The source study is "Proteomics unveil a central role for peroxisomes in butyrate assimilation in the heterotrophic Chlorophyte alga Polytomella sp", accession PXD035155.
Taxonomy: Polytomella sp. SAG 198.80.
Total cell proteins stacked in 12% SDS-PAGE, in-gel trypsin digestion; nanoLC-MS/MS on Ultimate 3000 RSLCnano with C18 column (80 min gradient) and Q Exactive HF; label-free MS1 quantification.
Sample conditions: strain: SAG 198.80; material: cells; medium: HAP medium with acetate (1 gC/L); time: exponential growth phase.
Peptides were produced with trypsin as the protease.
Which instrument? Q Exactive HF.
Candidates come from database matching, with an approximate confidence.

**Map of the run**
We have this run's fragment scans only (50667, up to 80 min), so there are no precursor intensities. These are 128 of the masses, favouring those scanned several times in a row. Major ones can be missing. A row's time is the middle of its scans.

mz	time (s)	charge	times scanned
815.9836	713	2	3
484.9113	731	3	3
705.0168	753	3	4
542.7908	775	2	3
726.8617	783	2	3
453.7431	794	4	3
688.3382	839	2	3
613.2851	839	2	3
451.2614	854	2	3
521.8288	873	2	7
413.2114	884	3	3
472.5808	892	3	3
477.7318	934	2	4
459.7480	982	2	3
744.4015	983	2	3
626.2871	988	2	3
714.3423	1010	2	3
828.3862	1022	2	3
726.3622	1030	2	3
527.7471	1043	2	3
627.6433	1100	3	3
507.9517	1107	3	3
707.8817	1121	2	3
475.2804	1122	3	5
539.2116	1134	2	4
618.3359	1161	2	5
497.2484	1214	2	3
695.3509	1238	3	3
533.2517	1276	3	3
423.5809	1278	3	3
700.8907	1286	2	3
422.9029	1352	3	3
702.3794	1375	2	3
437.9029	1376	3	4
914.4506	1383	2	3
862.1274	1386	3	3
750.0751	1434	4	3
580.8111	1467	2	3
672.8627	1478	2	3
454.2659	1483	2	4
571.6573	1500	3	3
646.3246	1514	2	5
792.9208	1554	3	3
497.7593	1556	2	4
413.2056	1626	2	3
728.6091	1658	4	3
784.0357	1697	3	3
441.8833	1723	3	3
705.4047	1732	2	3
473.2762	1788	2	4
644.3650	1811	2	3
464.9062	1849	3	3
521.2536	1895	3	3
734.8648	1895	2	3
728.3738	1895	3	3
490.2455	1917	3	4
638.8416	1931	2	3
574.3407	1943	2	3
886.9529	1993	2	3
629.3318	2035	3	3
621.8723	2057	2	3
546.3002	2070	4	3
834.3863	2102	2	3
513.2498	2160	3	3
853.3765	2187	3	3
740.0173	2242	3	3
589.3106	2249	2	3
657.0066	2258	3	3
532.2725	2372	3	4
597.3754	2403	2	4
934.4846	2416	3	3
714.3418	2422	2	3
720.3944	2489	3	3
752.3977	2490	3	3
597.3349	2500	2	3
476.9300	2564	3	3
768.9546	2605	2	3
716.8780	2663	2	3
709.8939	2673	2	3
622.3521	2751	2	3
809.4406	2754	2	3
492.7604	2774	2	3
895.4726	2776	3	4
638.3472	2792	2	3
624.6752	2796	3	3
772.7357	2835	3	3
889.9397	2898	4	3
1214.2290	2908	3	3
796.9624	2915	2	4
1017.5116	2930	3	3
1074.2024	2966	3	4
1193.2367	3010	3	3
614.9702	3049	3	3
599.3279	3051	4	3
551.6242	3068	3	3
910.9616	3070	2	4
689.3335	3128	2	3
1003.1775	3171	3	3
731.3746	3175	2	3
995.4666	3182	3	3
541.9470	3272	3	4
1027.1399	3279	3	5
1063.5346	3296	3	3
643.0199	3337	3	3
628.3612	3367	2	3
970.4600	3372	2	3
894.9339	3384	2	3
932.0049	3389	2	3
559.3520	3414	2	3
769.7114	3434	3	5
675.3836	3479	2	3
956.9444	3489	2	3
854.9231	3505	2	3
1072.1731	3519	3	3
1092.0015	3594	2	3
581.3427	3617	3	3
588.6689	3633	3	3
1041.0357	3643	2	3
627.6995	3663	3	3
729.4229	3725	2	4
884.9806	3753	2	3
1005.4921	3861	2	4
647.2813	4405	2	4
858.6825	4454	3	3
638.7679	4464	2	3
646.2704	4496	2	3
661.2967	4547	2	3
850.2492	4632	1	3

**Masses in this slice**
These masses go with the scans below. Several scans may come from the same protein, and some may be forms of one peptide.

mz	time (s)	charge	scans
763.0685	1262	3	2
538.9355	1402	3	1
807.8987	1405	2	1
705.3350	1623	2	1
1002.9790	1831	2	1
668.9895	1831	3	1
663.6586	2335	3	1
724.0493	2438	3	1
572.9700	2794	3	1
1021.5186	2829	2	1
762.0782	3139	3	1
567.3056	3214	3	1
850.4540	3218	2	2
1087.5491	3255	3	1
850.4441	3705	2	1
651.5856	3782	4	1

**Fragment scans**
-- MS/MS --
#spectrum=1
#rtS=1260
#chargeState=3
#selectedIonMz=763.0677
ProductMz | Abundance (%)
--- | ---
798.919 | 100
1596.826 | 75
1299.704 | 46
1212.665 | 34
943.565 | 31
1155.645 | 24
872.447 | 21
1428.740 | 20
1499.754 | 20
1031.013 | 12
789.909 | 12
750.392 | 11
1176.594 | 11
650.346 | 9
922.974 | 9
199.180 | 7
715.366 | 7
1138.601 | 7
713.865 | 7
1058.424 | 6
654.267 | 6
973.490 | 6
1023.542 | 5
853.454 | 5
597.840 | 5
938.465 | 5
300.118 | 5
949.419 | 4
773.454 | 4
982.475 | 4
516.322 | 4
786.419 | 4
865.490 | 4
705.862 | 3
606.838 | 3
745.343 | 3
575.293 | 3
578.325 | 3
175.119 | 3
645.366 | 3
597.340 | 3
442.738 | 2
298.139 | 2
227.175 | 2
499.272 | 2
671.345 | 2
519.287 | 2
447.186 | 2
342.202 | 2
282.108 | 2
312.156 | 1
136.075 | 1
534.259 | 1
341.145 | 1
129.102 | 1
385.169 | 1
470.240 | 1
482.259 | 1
Sequence: IIDTTFPAESGPDGLKENVKR
P(correct): 99%
Annotated peaks: 175.119 [y1], 199.180 [a2], 227.175 [b2], 298.139 [internal PAE], 342.202 [b3], 385.169 [internal PAES], 516.322 [y4], 578.325 [y10++], 606.838 [y11++], 645.366 [y5], 650.346 [y12++], 705.862 [y13-H2O++], 750.392 [y14++], 773.454 [y6], 789.909 [y15-H2O++], 798.919 [y15++], 872.447 [y16++], 922.974 [y17++], 943.565 [y8], 973.490 [y18++], 1031.013 [y19++], 1155.645 [y10], 1212.665 [y11], 1299.704 [y12], 1428.740 [y13], 1596.826 [y15]

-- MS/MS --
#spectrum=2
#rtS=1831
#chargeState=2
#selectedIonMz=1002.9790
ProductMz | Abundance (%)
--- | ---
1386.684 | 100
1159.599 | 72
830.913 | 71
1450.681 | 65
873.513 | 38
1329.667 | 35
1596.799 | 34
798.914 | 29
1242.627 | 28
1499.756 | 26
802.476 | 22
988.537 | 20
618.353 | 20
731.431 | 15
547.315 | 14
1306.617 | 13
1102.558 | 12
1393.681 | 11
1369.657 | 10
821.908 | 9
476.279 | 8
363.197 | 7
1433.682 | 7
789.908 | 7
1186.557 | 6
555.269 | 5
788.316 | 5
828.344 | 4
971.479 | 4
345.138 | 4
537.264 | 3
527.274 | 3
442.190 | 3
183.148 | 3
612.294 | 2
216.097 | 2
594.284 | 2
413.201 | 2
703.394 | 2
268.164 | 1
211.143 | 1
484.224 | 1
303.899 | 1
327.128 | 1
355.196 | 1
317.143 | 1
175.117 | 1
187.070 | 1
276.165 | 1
Sequence: TGGEPLGSM[+15.9949]GNDAALAALSTR
P(correct): 99%
Annotated peaks: 175.117 [y1], 183.148 [internal PL-CO], 187.070 [internal GE], 211.143 [internal PL], 216.097 [b3], 268.164 [internal PLG], 276.165 [y2], 317.143 [a4], 327.128 [b4-H2O], 345.138 [b4], 355.196 [internal PLGS], 363.197 [y3], 442.190 [b5], 476.279 [y4], 527.274 [a6], 537.264 [b6-H2O], 547.315 [y5], 555.269 [b6], 594.284 [b7-H2O], 612.294 [b7], 618.353 [y6], 731.431 [y7], 798.914 [y17-CH4SO++], 802.476 [y8], 821.908 [y17-H2O++], 828.344 [b9-H2O], 830.913 [y17++], 873.513 [y9], 988.537 [y10], 1159.599 [y12], 1242.627 [y13-CH4SO], 1306.617 [y13], 1329.667 [y14-CH4SO], 1386.684 [y15-CH4SO], 1393.681 [y14], 1450.681 [y15]

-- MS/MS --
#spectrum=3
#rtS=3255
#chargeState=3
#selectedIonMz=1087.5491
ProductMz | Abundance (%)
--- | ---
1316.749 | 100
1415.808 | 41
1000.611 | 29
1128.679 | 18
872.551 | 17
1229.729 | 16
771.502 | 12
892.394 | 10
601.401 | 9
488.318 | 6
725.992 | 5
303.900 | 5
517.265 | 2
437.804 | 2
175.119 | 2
Sequence: LAETTDNFTSYSSNGSAVVSTQQTGILSLLR
P(correct): 90%
Annotated peaks: 175.119 [y1], 488.318 [y4], 601.401 [y5], 771.502 [y7], 872.551 [y8], 892.394 [b8], 1000.611 [y9], 1128.679 [y10], 1229.729 [y11], 1316.749 [y12], 1415.808 [y13]

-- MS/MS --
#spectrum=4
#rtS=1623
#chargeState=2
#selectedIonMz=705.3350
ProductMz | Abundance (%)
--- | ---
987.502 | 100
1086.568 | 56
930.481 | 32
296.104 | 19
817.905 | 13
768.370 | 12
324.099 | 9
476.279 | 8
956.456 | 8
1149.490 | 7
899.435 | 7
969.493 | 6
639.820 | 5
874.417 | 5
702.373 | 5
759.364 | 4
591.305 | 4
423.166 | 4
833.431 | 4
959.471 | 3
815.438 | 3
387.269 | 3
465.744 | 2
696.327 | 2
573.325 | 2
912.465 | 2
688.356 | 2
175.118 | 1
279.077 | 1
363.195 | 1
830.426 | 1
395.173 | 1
Sequence: C[+57.0215]YVGPEIDITSR
P(correct): 99%
Annotated peaks: 175.118 [y1], 296.104 [a2], 324.099 [b2], 363.195 [y3], 395.173 [a3], 423.166 [b3], 465.744 [y8++], 476.279 [y4], 591.305 [y5], 696.327 [precursor-H2O++], 833.431 [y7], 912.465 [y8-H2O], 930.481 [y8], 969.493 [y9-H2O], 987.502 [y9], 1086.568 [y10]
Likely co-fragmented peptide: AENYVQEYREQEADLVR, 3+, precursor 704.67. Ions: 387.269 [y3], 702.373 [y6], 830.426 [y7], 959.471 [y8]

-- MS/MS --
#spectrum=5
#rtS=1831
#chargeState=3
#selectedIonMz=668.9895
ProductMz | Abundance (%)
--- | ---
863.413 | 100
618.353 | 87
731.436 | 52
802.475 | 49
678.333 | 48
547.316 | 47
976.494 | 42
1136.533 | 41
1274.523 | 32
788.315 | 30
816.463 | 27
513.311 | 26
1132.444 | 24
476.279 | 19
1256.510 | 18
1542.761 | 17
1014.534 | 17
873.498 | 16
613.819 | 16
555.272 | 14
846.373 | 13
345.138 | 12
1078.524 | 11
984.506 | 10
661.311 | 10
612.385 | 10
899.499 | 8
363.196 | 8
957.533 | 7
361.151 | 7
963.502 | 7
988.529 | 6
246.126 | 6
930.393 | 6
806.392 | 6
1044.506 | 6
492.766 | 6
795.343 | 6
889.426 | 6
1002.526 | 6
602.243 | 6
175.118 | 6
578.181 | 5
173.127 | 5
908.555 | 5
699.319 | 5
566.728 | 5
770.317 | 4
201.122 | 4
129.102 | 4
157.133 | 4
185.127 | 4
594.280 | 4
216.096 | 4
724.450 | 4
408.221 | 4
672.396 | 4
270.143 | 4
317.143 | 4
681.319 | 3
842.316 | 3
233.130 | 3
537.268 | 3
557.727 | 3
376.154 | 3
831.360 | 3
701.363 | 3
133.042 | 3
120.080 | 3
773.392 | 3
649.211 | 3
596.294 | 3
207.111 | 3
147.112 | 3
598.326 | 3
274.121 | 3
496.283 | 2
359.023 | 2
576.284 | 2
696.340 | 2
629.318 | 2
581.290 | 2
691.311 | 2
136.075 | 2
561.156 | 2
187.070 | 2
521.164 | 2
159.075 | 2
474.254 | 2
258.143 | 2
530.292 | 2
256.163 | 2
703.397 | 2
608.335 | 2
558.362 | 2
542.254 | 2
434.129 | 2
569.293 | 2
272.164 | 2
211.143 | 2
Same neutral mass as scan 2, in a different charge state and at about the same time. Recurring here: that scan's y1, y3, y4, y5, y6, y7, y8 and y10.
Sequence: TGGEPLGSM[+15.9949]GNDAALAALSTR
P(correct): 99%
Annotated peaks: 159.075 [b2], 175.118 [y1], 216.096 [b3], 256.163 [internal AAL], 258.143 [internal LGS], 317.143 [a4], 345.138 [b4], 363.196 [y3], 434.129 [internal M[+15.9949]GND], 476.279 [y4], 530.292 [y5-NH3], 537.268 [b6-H2O], 547.316 [y5], 555.272 [b6], 594.280 [b7-H2O], 618.353 [y6], 681.319 [b8-H2O], 731.436 [y7], 802.475 [y8], 988.529 [y10], 1132.444 [b12], 1256.510 [b14-H2O], 1274.523 [b14]

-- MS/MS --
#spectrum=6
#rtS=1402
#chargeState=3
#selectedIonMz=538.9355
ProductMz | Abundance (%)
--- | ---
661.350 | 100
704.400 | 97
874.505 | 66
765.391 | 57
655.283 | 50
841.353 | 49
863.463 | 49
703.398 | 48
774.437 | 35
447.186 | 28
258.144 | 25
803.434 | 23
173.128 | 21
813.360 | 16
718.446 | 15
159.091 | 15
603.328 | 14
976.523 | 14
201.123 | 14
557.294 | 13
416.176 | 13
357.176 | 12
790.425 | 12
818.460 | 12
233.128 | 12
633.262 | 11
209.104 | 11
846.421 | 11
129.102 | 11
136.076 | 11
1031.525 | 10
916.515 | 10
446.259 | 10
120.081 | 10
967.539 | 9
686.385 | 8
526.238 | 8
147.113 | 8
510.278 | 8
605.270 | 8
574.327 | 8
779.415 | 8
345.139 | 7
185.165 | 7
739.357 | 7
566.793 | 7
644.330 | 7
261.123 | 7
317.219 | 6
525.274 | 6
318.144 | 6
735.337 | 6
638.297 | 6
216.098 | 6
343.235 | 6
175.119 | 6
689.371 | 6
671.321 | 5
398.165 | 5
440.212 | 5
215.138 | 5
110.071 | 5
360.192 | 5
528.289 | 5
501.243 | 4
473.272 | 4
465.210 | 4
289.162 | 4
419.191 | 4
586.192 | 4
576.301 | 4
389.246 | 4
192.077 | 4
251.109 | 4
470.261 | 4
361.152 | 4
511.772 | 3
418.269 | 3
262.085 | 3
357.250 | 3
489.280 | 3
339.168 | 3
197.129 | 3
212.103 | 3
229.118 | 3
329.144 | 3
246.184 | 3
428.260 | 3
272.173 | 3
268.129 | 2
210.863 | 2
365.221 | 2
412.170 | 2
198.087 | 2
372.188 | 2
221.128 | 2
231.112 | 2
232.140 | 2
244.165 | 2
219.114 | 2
Sequence: AHPYGEWLSQEAVK
P(correct): 99%
Annotated peaks: 110.071 [imm. H], 129.102 [y1-H2O], 136.076 [imm. Y], 147.113 [y1], 159.091 [imm. W], 209.104 [b2], 246.184 [y2], 317.219 [y3], 318.144 [internal PYG], 329.144 [internal QEA], 345.139 [internal SQE], 416.176 [internal SQEA], 446.259 [y4], 447.186 [internal PYGE], 526.238 [b5], 557.294 [y5-NH3], 574.327 [y5], 633.262 [internal PYGEW], 644.330 [y6-NH3], 655.283 [b6], 661.350 [y6], 774.437 [y7], 841.353 [b7]

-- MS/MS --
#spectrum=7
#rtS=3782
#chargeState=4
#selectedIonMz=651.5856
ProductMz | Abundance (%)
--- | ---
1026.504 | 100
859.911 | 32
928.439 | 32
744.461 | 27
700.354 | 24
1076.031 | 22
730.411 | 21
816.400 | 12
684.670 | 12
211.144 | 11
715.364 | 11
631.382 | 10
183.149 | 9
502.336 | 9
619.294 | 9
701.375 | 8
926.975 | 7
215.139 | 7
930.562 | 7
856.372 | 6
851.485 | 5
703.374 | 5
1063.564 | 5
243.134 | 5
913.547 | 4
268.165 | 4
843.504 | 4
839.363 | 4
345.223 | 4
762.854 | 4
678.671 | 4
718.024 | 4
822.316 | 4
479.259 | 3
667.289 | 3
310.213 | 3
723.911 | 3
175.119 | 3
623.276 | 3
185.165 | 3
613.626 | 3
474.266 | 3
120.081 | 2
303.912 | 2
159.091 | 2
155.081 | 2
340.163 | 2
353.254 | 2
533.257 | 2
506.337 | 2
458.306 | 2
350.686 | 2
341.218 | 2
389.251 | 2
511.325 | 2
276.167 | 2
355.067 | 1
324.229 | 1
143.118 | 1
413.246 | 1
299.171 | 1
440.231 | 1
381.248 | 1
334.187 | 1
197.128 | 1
Sequence: LEPIVPVHSSDSGAFDSVLELLTR and a sodium ion in place of a proton (+21.982 Da), position not fixed by the fragments
P(correct): 90%
Annotated peaks: 120.081 [imm. F], 175.119 [y1], 183.149 [internal PI-CO], 197.128 [internal VP], 211.144 [internal PI], 215.139 [a2], 243.134 [b2], 276.167 [y2], 310.213 [internal PIV], 334.187 [internal PVH], 389.251 [y3], 502.336 [y4], 506.337 [internal PIVPV], 619.294 [y17+++], 623.276 [internal PVHSSD], 631.382 [y5], 684.670 [y19+++], 715.364 [y13++], 744.461 [y6], 816.400 [y15++], 859.911 [y16++], 913.547 [y8-NH3], 928.439 [y17++], 930.562 [y8], 1026.504 [y19++], 1076.031 [y20++]

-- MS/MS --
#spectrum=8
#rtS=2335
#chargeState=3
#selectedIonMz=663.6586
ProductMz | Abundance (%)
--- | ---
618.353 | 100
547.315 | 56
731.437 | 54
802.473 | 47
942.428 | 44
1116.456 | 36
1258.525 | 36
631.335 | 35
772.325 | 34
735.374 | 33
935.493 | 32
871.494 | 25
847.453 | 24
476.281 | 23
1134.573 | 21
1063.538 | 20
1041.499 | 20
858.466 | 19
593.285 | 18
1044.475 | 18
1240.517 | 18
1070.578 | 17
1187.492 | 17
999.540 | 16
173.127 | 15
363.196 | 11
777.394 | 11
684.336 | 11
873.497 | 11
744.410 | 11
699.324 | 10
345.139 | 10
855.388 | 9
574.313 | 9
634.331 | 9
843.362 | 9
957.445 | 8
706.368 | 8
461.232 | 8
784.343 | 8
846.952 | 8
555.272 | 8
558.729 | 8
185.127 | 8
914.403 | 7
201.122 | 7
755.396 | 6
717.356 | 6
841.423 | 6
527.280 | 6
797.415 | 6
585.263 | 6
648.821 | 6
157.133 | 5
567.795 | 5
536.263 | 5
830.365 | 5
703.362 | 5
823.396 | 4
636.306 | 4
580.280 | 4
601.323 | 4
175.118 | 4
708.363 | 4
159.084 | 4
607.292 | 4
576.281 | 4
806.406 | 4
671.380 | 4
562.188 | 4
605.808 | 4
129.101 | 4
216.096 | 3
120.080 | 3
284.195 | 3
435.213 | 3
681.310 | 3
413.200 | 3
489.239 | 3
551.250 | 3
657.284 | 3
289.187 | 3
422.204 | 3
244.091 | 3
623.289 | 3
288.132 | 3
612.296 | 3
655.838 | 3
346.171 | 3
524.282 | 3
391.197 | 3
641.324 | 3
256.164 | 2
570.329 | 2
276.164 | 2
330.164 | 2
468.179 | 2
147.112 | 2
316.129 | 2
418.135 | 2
Compared with scan 2, this peptide measures about 15.99 Da lighter. Recurring here: that scan's y1, y2, y3, y4, y5, y6, y7 and y8.
Sequence: TGGEPLGSMGNDAALAALSTR
P(correct): 99%
Annotated peaks: 175.118 [y1], 216.096 [b3], 244.091 [internal GGE], 256.164 [internal AAL], 276.164 [y2], 345.139 [b4], 346.171 [y3-NH3], 363.196 [y3], 418.135 [internal MGND], 476.281 [y4], 527.280 [a6], 547.315 [y5], 555.272 [b6], 601.323 [y6-NH3], 612.296 [b7], 618.353 [y6], 681.310 [b8-H2O], 699.324 [b8], 731.437 [y7], 802.473 [y8], 830.365 [b9], 1116.456 [b12], 1187.492 [b13], 1240.517 [b14-H2O], 1258.525 [b14]

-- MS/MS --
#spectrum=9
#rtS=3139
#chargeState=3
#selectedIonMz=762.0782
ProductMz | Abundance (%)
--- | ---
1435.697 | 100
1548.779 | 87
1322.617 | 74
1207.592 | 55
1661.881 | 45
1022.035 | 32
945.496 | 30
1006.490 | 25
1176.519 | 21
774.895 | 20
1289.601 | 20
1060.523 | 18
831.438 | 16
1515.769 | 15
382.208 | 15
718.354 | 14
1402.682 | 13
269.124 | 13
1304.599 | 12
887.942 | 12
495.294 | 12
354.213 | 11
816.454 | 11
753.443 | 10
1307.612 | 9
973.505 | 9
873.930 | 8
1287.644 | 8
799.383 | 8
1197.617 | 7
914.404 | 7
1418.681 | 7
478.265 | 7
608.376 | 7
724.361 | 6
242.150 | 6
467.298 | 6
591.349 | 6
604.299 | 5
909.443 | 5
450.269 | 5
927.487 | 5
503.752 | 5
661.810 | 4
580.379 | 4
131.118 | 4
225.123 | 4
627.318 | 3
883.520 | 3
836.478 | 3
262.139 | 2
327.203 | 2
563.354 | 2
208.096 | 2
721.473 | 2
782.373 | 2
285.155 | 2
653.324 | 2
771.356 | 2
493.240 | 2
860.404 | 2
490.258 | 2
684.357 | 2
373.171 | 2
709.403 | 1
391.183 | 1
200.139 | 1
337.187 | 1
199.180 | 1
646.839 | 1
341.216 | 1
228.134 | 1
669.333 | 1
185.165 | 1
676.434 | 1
Sequence: LQPGNILLLDFDEGRLVEDK
P(correct): 99%
Annotated peaks: 200.139 [internal NI-CO], 225.123 [b2-NH3], 228.134 [internal NI], 242.150 [b2], 262.139 [y2], 269.124 [internal PGN], 285.155 [internal GNI], 341.216 [internal NIL], 373.171 [y3-H2O], 382.208 [internal PGNI], 391.183 [y3], 493.240 [b5-NH3], 495.294 [internal PGNIL], 604.299 [y10++], 608.376 [internal PGNILL], 661.810 [y11++], 718.354 [y12++], 774.895 [y13++], 816.454 [y7], 831.438 [y14++], 927.487 [y8-H2O], 945.496 [y8], 973.505 [y17++], 1022.035 [y18++], 1060.523 [y9], 1207.592 [y10], 1304.599 [y11-H2O], 1322.617 [y11], 1418.681 [y12-NH3], 1435.697 [y12], 1548.779 [y13], 1661.881 [y14]

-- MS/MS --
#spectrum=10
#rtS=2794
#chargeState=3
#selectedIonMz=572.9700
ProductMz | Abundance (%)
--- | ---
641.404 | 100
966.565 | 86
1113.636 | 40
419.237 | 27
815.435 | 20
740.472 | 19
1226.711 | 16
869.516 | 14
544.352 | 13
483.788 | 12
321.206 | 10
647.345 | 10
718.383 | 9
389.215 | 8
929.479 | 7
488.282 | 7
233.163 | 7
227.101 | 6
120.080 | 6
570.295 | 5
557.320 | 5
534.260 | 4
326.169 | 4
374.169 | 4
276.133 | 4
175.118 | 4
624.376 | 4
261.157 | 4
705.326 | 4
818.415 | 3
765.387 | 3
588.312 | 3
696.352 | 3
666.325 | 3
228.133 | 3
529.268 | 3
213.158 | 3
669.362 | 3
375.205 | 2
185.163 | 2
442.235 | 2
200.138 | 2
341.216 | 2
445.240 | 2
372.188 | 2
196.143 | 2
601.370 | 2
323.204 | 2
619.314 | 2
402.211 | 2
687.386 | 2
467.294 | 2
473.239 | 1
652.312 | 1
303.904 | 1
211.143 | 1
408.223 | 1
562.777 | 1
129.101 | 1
Sequence: QLFAQVTNPAIDPFR
P(correct): 99%
Annotated peaks: 120.080 [imm. F], 175.118 [y1], 326.169 [internal IDP], 372.188 [b3-NH3], 389.215 [b3], 402.211 [y3-NH3], 408.223 [y7++], 419.237 [y3], 473.239 [internal IDPF], 534.260 [y4], 570.295 [b5-H2O], 588.312 [b5], 647.345 [y5], 669.362 [b6-H2O], 718.383 [y6], 815.435 [y7], 929.479 [y8]
Likely co-fragmented peptide: IFQVIFPEVPGALKR, 3+, precursor 572.00. Ions: 261.157 [b2], 488.282 [b4], 544.352 [y5], 601.370 [b5], 641.404 [y6], 740.472 [y7], 869.516 [y8], 966.565 [y9], 1113.636 [y10], 1226.711 [y11]

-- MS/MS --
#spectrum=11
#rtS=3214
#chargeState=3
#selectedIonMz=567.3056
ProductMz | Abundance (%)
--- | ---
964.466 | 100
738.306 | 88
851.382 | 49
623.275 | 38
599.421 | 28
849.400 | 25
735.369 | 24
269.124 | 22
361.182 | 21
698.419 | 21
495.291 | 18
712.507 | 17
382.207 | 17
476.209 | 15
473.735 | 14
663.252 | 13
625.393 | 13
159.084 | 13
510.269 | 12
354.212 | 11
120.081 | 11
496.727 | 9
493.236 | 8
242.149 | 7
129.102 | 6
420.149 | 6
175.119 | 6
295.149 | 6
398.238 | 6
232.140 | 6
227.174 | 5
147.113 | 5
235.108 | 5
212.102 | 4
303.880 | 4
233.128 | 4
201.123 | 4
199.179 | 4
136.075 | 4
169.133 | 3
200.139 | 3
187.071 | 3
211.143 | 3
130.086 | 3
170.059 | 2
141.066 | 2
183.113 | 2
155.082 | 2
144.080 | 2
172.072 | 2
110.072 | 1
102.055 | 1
Relative to scan 9, this peptide measures about 584.32 Da lighter. Shared peaks include that scan's b2. Shifted by that mass: that scan's y7 to 232.140 (y2 here), y8 to 361.182 (y3 here), y9 to 476.209 (y4 here), y10 to 623.275 (y5 here), y11 to 738.306 (y6 here).
Sequence: LQPGNILLLDFDEGR
P(correct): 99%
Annotated peaks: 102.055 [imm. E], 120.081 [imm. F], 155.082 [internal PG], 172.072 [internal GN], 175.119 [y1], 187.071 [internal EG], 199.179 [internal IL-CO], 227.174 [internal IL], 232.140 [y2], 242.149 [b2], 269.124 [internal PGN], 361.182 [y3], 382.207 [internal PGNI], 398.238 [internal GNIL], 473.735 [y8-H2O++], 476.209 [y4], 493.236 [b5-NH3], 495.291 [internal PGNIL], 510.269 [b5], 623.275 [y5], 738.306 [y6], 851.382 [y7], 964.466 [y8]

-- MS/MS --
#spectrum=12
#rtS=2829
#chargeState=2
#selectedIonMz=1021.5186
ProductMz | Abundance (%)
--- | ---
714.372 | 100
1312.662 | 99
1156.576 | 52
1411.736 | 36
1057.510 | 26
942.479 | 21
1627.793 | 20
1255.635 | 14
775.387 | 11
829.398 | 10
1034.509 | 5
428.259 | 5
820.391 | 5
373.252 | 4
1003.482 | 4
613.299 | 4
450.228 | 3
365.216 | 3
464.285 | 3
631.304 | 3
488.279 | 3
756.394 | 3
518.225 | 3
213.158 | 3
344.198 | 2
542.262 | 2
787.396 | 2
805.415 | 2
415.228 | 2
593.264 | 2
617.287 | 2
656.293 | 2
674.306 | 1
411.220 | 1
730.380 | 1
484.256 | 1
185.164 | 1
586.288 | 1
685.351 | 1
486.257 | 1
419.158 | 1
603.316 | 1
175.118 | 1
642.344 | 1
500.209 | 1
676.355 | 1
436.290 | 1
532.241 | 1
Sequence: VIMASEVGVVDIDPEDVVR
P(correct): 99%
Annotated peaks: 175.118 [y1], 185.164 [a2], 213.158 [b2], 344.198 [b3], 373.252 [y3], 419.158 [internal MASE], 484.256 [b5-H2O], 488.279 [y4], 603.316 [a6], 613.299 [b6-H2O], 631.304 [b6], 714.372 [y6], 730.380 [b7], 787.396 [b8], 829.398 [y7], 942.479 [y8], 1057.510 [y9], 1156.576 [y10], 1255.635 [y11], 1312.662 [y12], 1411.736 [y13], 1627.793 [y15]
Likely co-fragmented peptide: VPPAVPGIM[+15.9949]FLSGGQSEM[+15.9949]EATLNLNSMNK, 3+, precursor 1022.16. Ions: 365.216 [b4], 464.285 [b5], 593.264 [y5], 820.391 [y7]

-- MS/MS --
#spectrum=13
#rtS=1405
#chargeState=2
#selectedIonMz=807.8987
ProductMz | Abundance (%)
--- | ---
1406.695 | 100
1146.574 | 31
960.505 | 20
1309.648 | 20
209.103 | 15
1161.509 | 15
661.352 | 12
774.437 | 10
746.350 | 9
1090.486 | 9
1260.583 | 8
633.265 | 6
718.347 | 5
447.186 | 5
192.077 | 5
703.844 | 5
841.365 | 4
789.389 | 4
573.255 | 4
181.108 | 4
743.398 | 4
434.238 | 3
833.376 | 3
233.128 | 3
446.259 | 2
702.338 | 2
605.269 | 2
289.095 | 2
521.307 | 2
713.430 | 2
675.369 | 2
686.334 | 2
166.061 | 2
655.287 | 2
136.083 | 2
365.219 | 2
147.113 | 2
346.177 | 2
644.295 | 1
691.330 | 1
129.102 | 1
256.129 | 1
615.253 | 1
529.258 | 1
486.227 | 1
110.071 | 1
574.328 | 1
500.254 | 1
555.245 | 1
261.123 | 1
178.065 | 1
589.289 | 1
The same neutral mass as scan 6, in a different charge state and at about the same time. Recurring here: that scan's b2, b6, b7, y1, y4, y5, y6 and y7.
Sequence: AHPYGEWLSQEAVK
P(correct): 99%
Annotated peaks: 110.071 [imm. H], 129.102 [y1-H2O], 147.113 [y1], 181.108 [a2], 209.103 [b2], 233.128 [internal PY-CO], 261.123 [internal PY], 446.259 [y4], 447.186 [internal PYGE], 574.328 [y5], 633.265 [internal PYGEW], 655.287 [b6], 661.352 [y6], 703.844 [y12++], 746.350 [internal PYGEWL], 774.437 [y7], 841.365 [b7], 960.505 [y8], 1146.574 [y10], 1309.648 [y11], 1406.695 [y12]

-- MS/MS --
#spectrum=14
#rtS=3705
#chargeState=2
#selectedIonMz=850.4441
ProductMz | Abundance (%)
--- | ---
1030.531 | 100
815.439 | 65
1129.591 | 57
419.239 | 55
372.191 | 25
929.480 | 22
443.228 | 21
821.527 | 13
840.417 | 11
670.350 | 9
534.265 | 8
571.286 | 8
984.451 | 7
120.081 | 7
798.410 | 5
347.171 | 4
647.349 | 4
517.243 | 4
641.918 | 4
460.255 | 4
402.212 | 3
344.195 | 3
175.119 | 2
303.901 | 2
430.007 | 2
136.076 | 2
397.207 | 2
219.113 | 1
Relative to scan 10, the neutral mass is about 17.01 Da lighter. Recurring here: scan 10's y1, y3, y4, y5, y7 and y8. Shifted by that mass: that scan's b3 to 372.191, b5 to 571.286.
Sequence: [-17.0265]-QLFAQVTNPAIDPFR
P(correct): 99%
Annotated peaks: 120.081 [imm. F], 175.119 [y1], 219.113 [internal FA], 344.195 [a3], 347.171 [internal FAQ], 372.191 [b3], 397.207 [internal PAID], 402.212 [y3-NH3], 419.239 [y3], 443.228 [b4], 460.255 [internal LFAQ], 517.243 [y4-NH3], 534.265 [y4], 571.286 [b5], 647.349 [y5], 670.350 [b6], 798.410 [y7-NH3], 815.439 [y7], 929.480 [y8], 1030.531 [y9], 1129.591 [y10]

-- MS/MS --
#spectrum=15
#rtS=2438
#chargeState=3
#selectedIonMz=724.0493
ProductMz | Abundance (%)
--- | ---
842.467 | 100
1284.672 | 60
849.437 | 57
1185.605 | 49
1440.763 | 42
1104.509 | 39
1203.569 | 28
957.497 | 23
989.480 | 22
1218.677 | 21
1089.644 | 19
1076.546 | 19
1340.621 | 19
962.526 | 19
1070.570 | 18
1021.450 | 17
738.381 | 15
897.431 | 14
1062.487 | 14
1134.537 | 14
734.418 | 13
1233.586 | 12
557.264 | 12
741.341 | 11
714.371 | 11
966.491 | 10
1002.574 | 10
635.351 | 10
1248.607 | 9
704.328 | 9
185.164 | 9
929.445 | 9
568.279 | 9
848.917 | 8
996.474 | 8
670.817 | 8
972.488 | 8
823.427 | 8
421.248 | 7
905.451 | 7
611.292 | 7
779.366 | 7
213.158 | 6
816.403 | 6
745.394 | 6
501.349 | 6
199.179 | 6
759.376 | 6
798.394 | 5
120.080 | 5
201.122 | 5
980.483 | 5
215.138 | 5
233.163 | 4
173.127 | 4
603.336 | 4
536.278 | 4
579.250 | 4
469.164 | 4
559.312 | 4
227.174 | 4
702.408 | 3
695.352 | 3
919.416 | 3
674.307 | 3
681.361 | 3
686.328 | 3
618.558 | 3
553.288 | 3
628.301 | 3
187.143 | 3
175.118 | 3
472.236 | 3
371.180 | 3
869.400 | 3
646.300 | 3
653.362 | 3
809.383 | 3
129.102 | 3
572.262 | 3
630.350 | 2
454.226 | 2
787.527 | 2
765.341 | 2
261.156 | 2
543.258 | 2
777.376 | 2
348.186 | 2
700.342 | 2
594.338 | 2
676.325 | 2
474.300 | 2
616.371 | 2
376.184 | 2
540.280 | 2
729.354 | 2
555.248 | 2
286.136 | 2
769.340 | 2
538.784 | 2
Relative to scan 12, the neutral mass is about 128.10 Da heavier. The peaks in common include that scan's b2. Shifted by that mass: scan 12's y3 to 501.349 (y4 here), y4 to 616.371 (y5 here), y6 to 842.467 (y7 here), y7 to 957.497 (y8 here), y8 to 1070.570 (y9 here).
Sequence: VIMASEVGVVDIDPEDVVRK
P(correct): 90%
Annotated peaks: 129.102 [y1-H2O], 185.164 [a2], 213.158 [b2], 286.136 [internal EVG], 501.349 [y4], 616.371 [y5], 842.467 [y7], 905.451 [y17-NH3++], 957.497 [y8], 1070.570 [y9], 1185.605 [y10], 1284.672 [y11], 1440.763 [y13]

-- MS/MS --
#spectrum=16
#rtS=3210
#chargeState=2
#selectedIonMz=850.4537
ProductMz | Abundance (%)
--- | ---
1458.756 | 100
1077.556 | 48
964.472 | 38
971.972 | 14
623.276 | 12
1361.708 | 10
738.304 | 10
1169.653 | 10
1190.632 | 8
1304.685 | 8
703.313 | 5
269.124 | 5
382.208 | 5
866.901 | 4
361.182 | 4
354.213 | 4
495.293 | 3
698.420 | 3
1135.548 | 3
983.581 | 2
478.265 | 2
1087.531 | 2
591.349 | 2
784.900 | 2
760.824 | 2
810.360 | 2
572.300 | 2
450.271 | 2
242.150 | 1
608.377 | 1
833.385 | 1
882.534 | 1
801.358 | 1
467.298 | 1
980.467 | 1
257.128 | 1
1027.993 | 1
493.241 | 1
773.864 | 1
Same neutral mass as scan 11, in a different charge state and at about the same time. Shared peaks include scan 11's b2, y3, y5, y6 and y8.
Sequence: LQPGNILLLDFDEGR
P(correct): 99%
Annotated peaks: 242.150 [b2], 269.124 [internal PGN], 361.182 [y3], 382.208 [internal PGNI], 493.241 [b5-NH3], 495.293 [internal PGNIL], 608.377 [internal PGNILL], 623.276 [y5], 738.304 [y6], 784.900 [y14-H2O++], 833.385 [y7-H2O], 964.472 [y8], 1077.556 [y9], 1190.632 [y10], 1304.685 [y11], 1361.708 [y12], 1458.756 [y13]

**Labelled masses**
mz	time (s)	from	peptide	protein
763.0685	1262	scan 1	IIDTTFPAESGPDGLKENVKR	Glutamine amidotransferase type-2 domain-containing protein (A0A7S0VRE8)
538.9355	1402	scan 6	AHPYGEWLSQEAVK	Glutamine amidotransferase type-2 domain-containing protein (A0A7S0VRE8)
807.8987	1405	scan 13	AHPYGEWLSQEAVK	Glutamine amidotransferase type-2 domain-containing protein (A0A7S0VRE8)
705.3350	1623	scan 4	C[+57.0215]YVGPEIDITSR	Glutamine amidotransferase type-2 domain-containing protein (A0A7S0VRE8)
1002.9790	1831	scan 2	TGGEPLGSM[+15.9949]GNDAALAALSTR	Glutamine amidotransferase type-2 domain-containing protein (A0A7S0VRE8)
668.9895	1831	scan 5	TGGEPLGSM[+15.9949]GNDAALAALSTR	Glutamine amidotransferase type-2 domain-containing protein (A0A7S0VRE8)
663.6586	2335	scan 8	TGGEPLGSMGNDAALAALSTR	Glutamine amidotransferase type-2 domain-containing protein (A0A7S0VRE8)
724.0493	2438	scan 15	VIMASEVGVVDIDPEDVVRK	Glutamine amidotransferase type-2 domain-containing protein (A0A7S0VRE8)
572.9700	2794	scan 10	QLFAQVTNPAIDPFR	Glutamine amidotransferase type-2 domain-containing protein (A0A7S0VRE8)
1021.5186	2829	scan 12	VIMASEVGVVDIDPEDVVR	Glutamine amidotransferase type-2 domain-containing protein (A0A7S0VRE8)
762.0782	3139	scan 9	LQPGNILLLDFDEGRLVEDK	Glutamine amidotransferase type-2 domain-containing protein (A0A7S0VRE8)
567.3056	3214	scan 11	LQPGNILLLDFDEGR	Glutamine amidotransferase type-2 domain-containing protein (A0A7S0VRE8)
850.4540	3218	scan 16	LQPGNILLLDFDEGR	Glutamine amidotransferase type-2 domain-containing protein (A0A7S0VRE8)
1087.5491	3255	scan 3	LAETTDNFTSYSSNGSAVVSTQQTGILSLLR	Glutamine amidotransferase type-2 domain-containing protein (A0A7S0VRE8)
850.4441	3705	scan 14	[-17.0265]-QLFAQVTNPAIDPFR	Glutamine amidotransferase type-2 domain-containing protein (A0A7S0VRE8)
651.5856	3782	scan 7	LEPIVPVHSSDSGAFDSVLELLTR and a sodium ion in place of a proton (+21.982 Da), position not fixed by the fragments	Glutamine amidotransferase type-2 domain-containing protein (A0A7S0VRE8)

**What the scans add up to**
- Scans 1, 2, 3, 4, 5, 6, 7, 8, 9, 10, 11, 12, 13, 14, 15 and 16: 11 peptides of Glutamine amidotransferase type-2 domain-containing protein (PPAR00522_LOCUS19650, A0A7S0VRE8, Polytomella parva). These scans cover residues 359-382, 459-478, 481-500, 509-522, 540-570, 592-612, 622-636, 645-656 and 691-711 of its 1701 residues.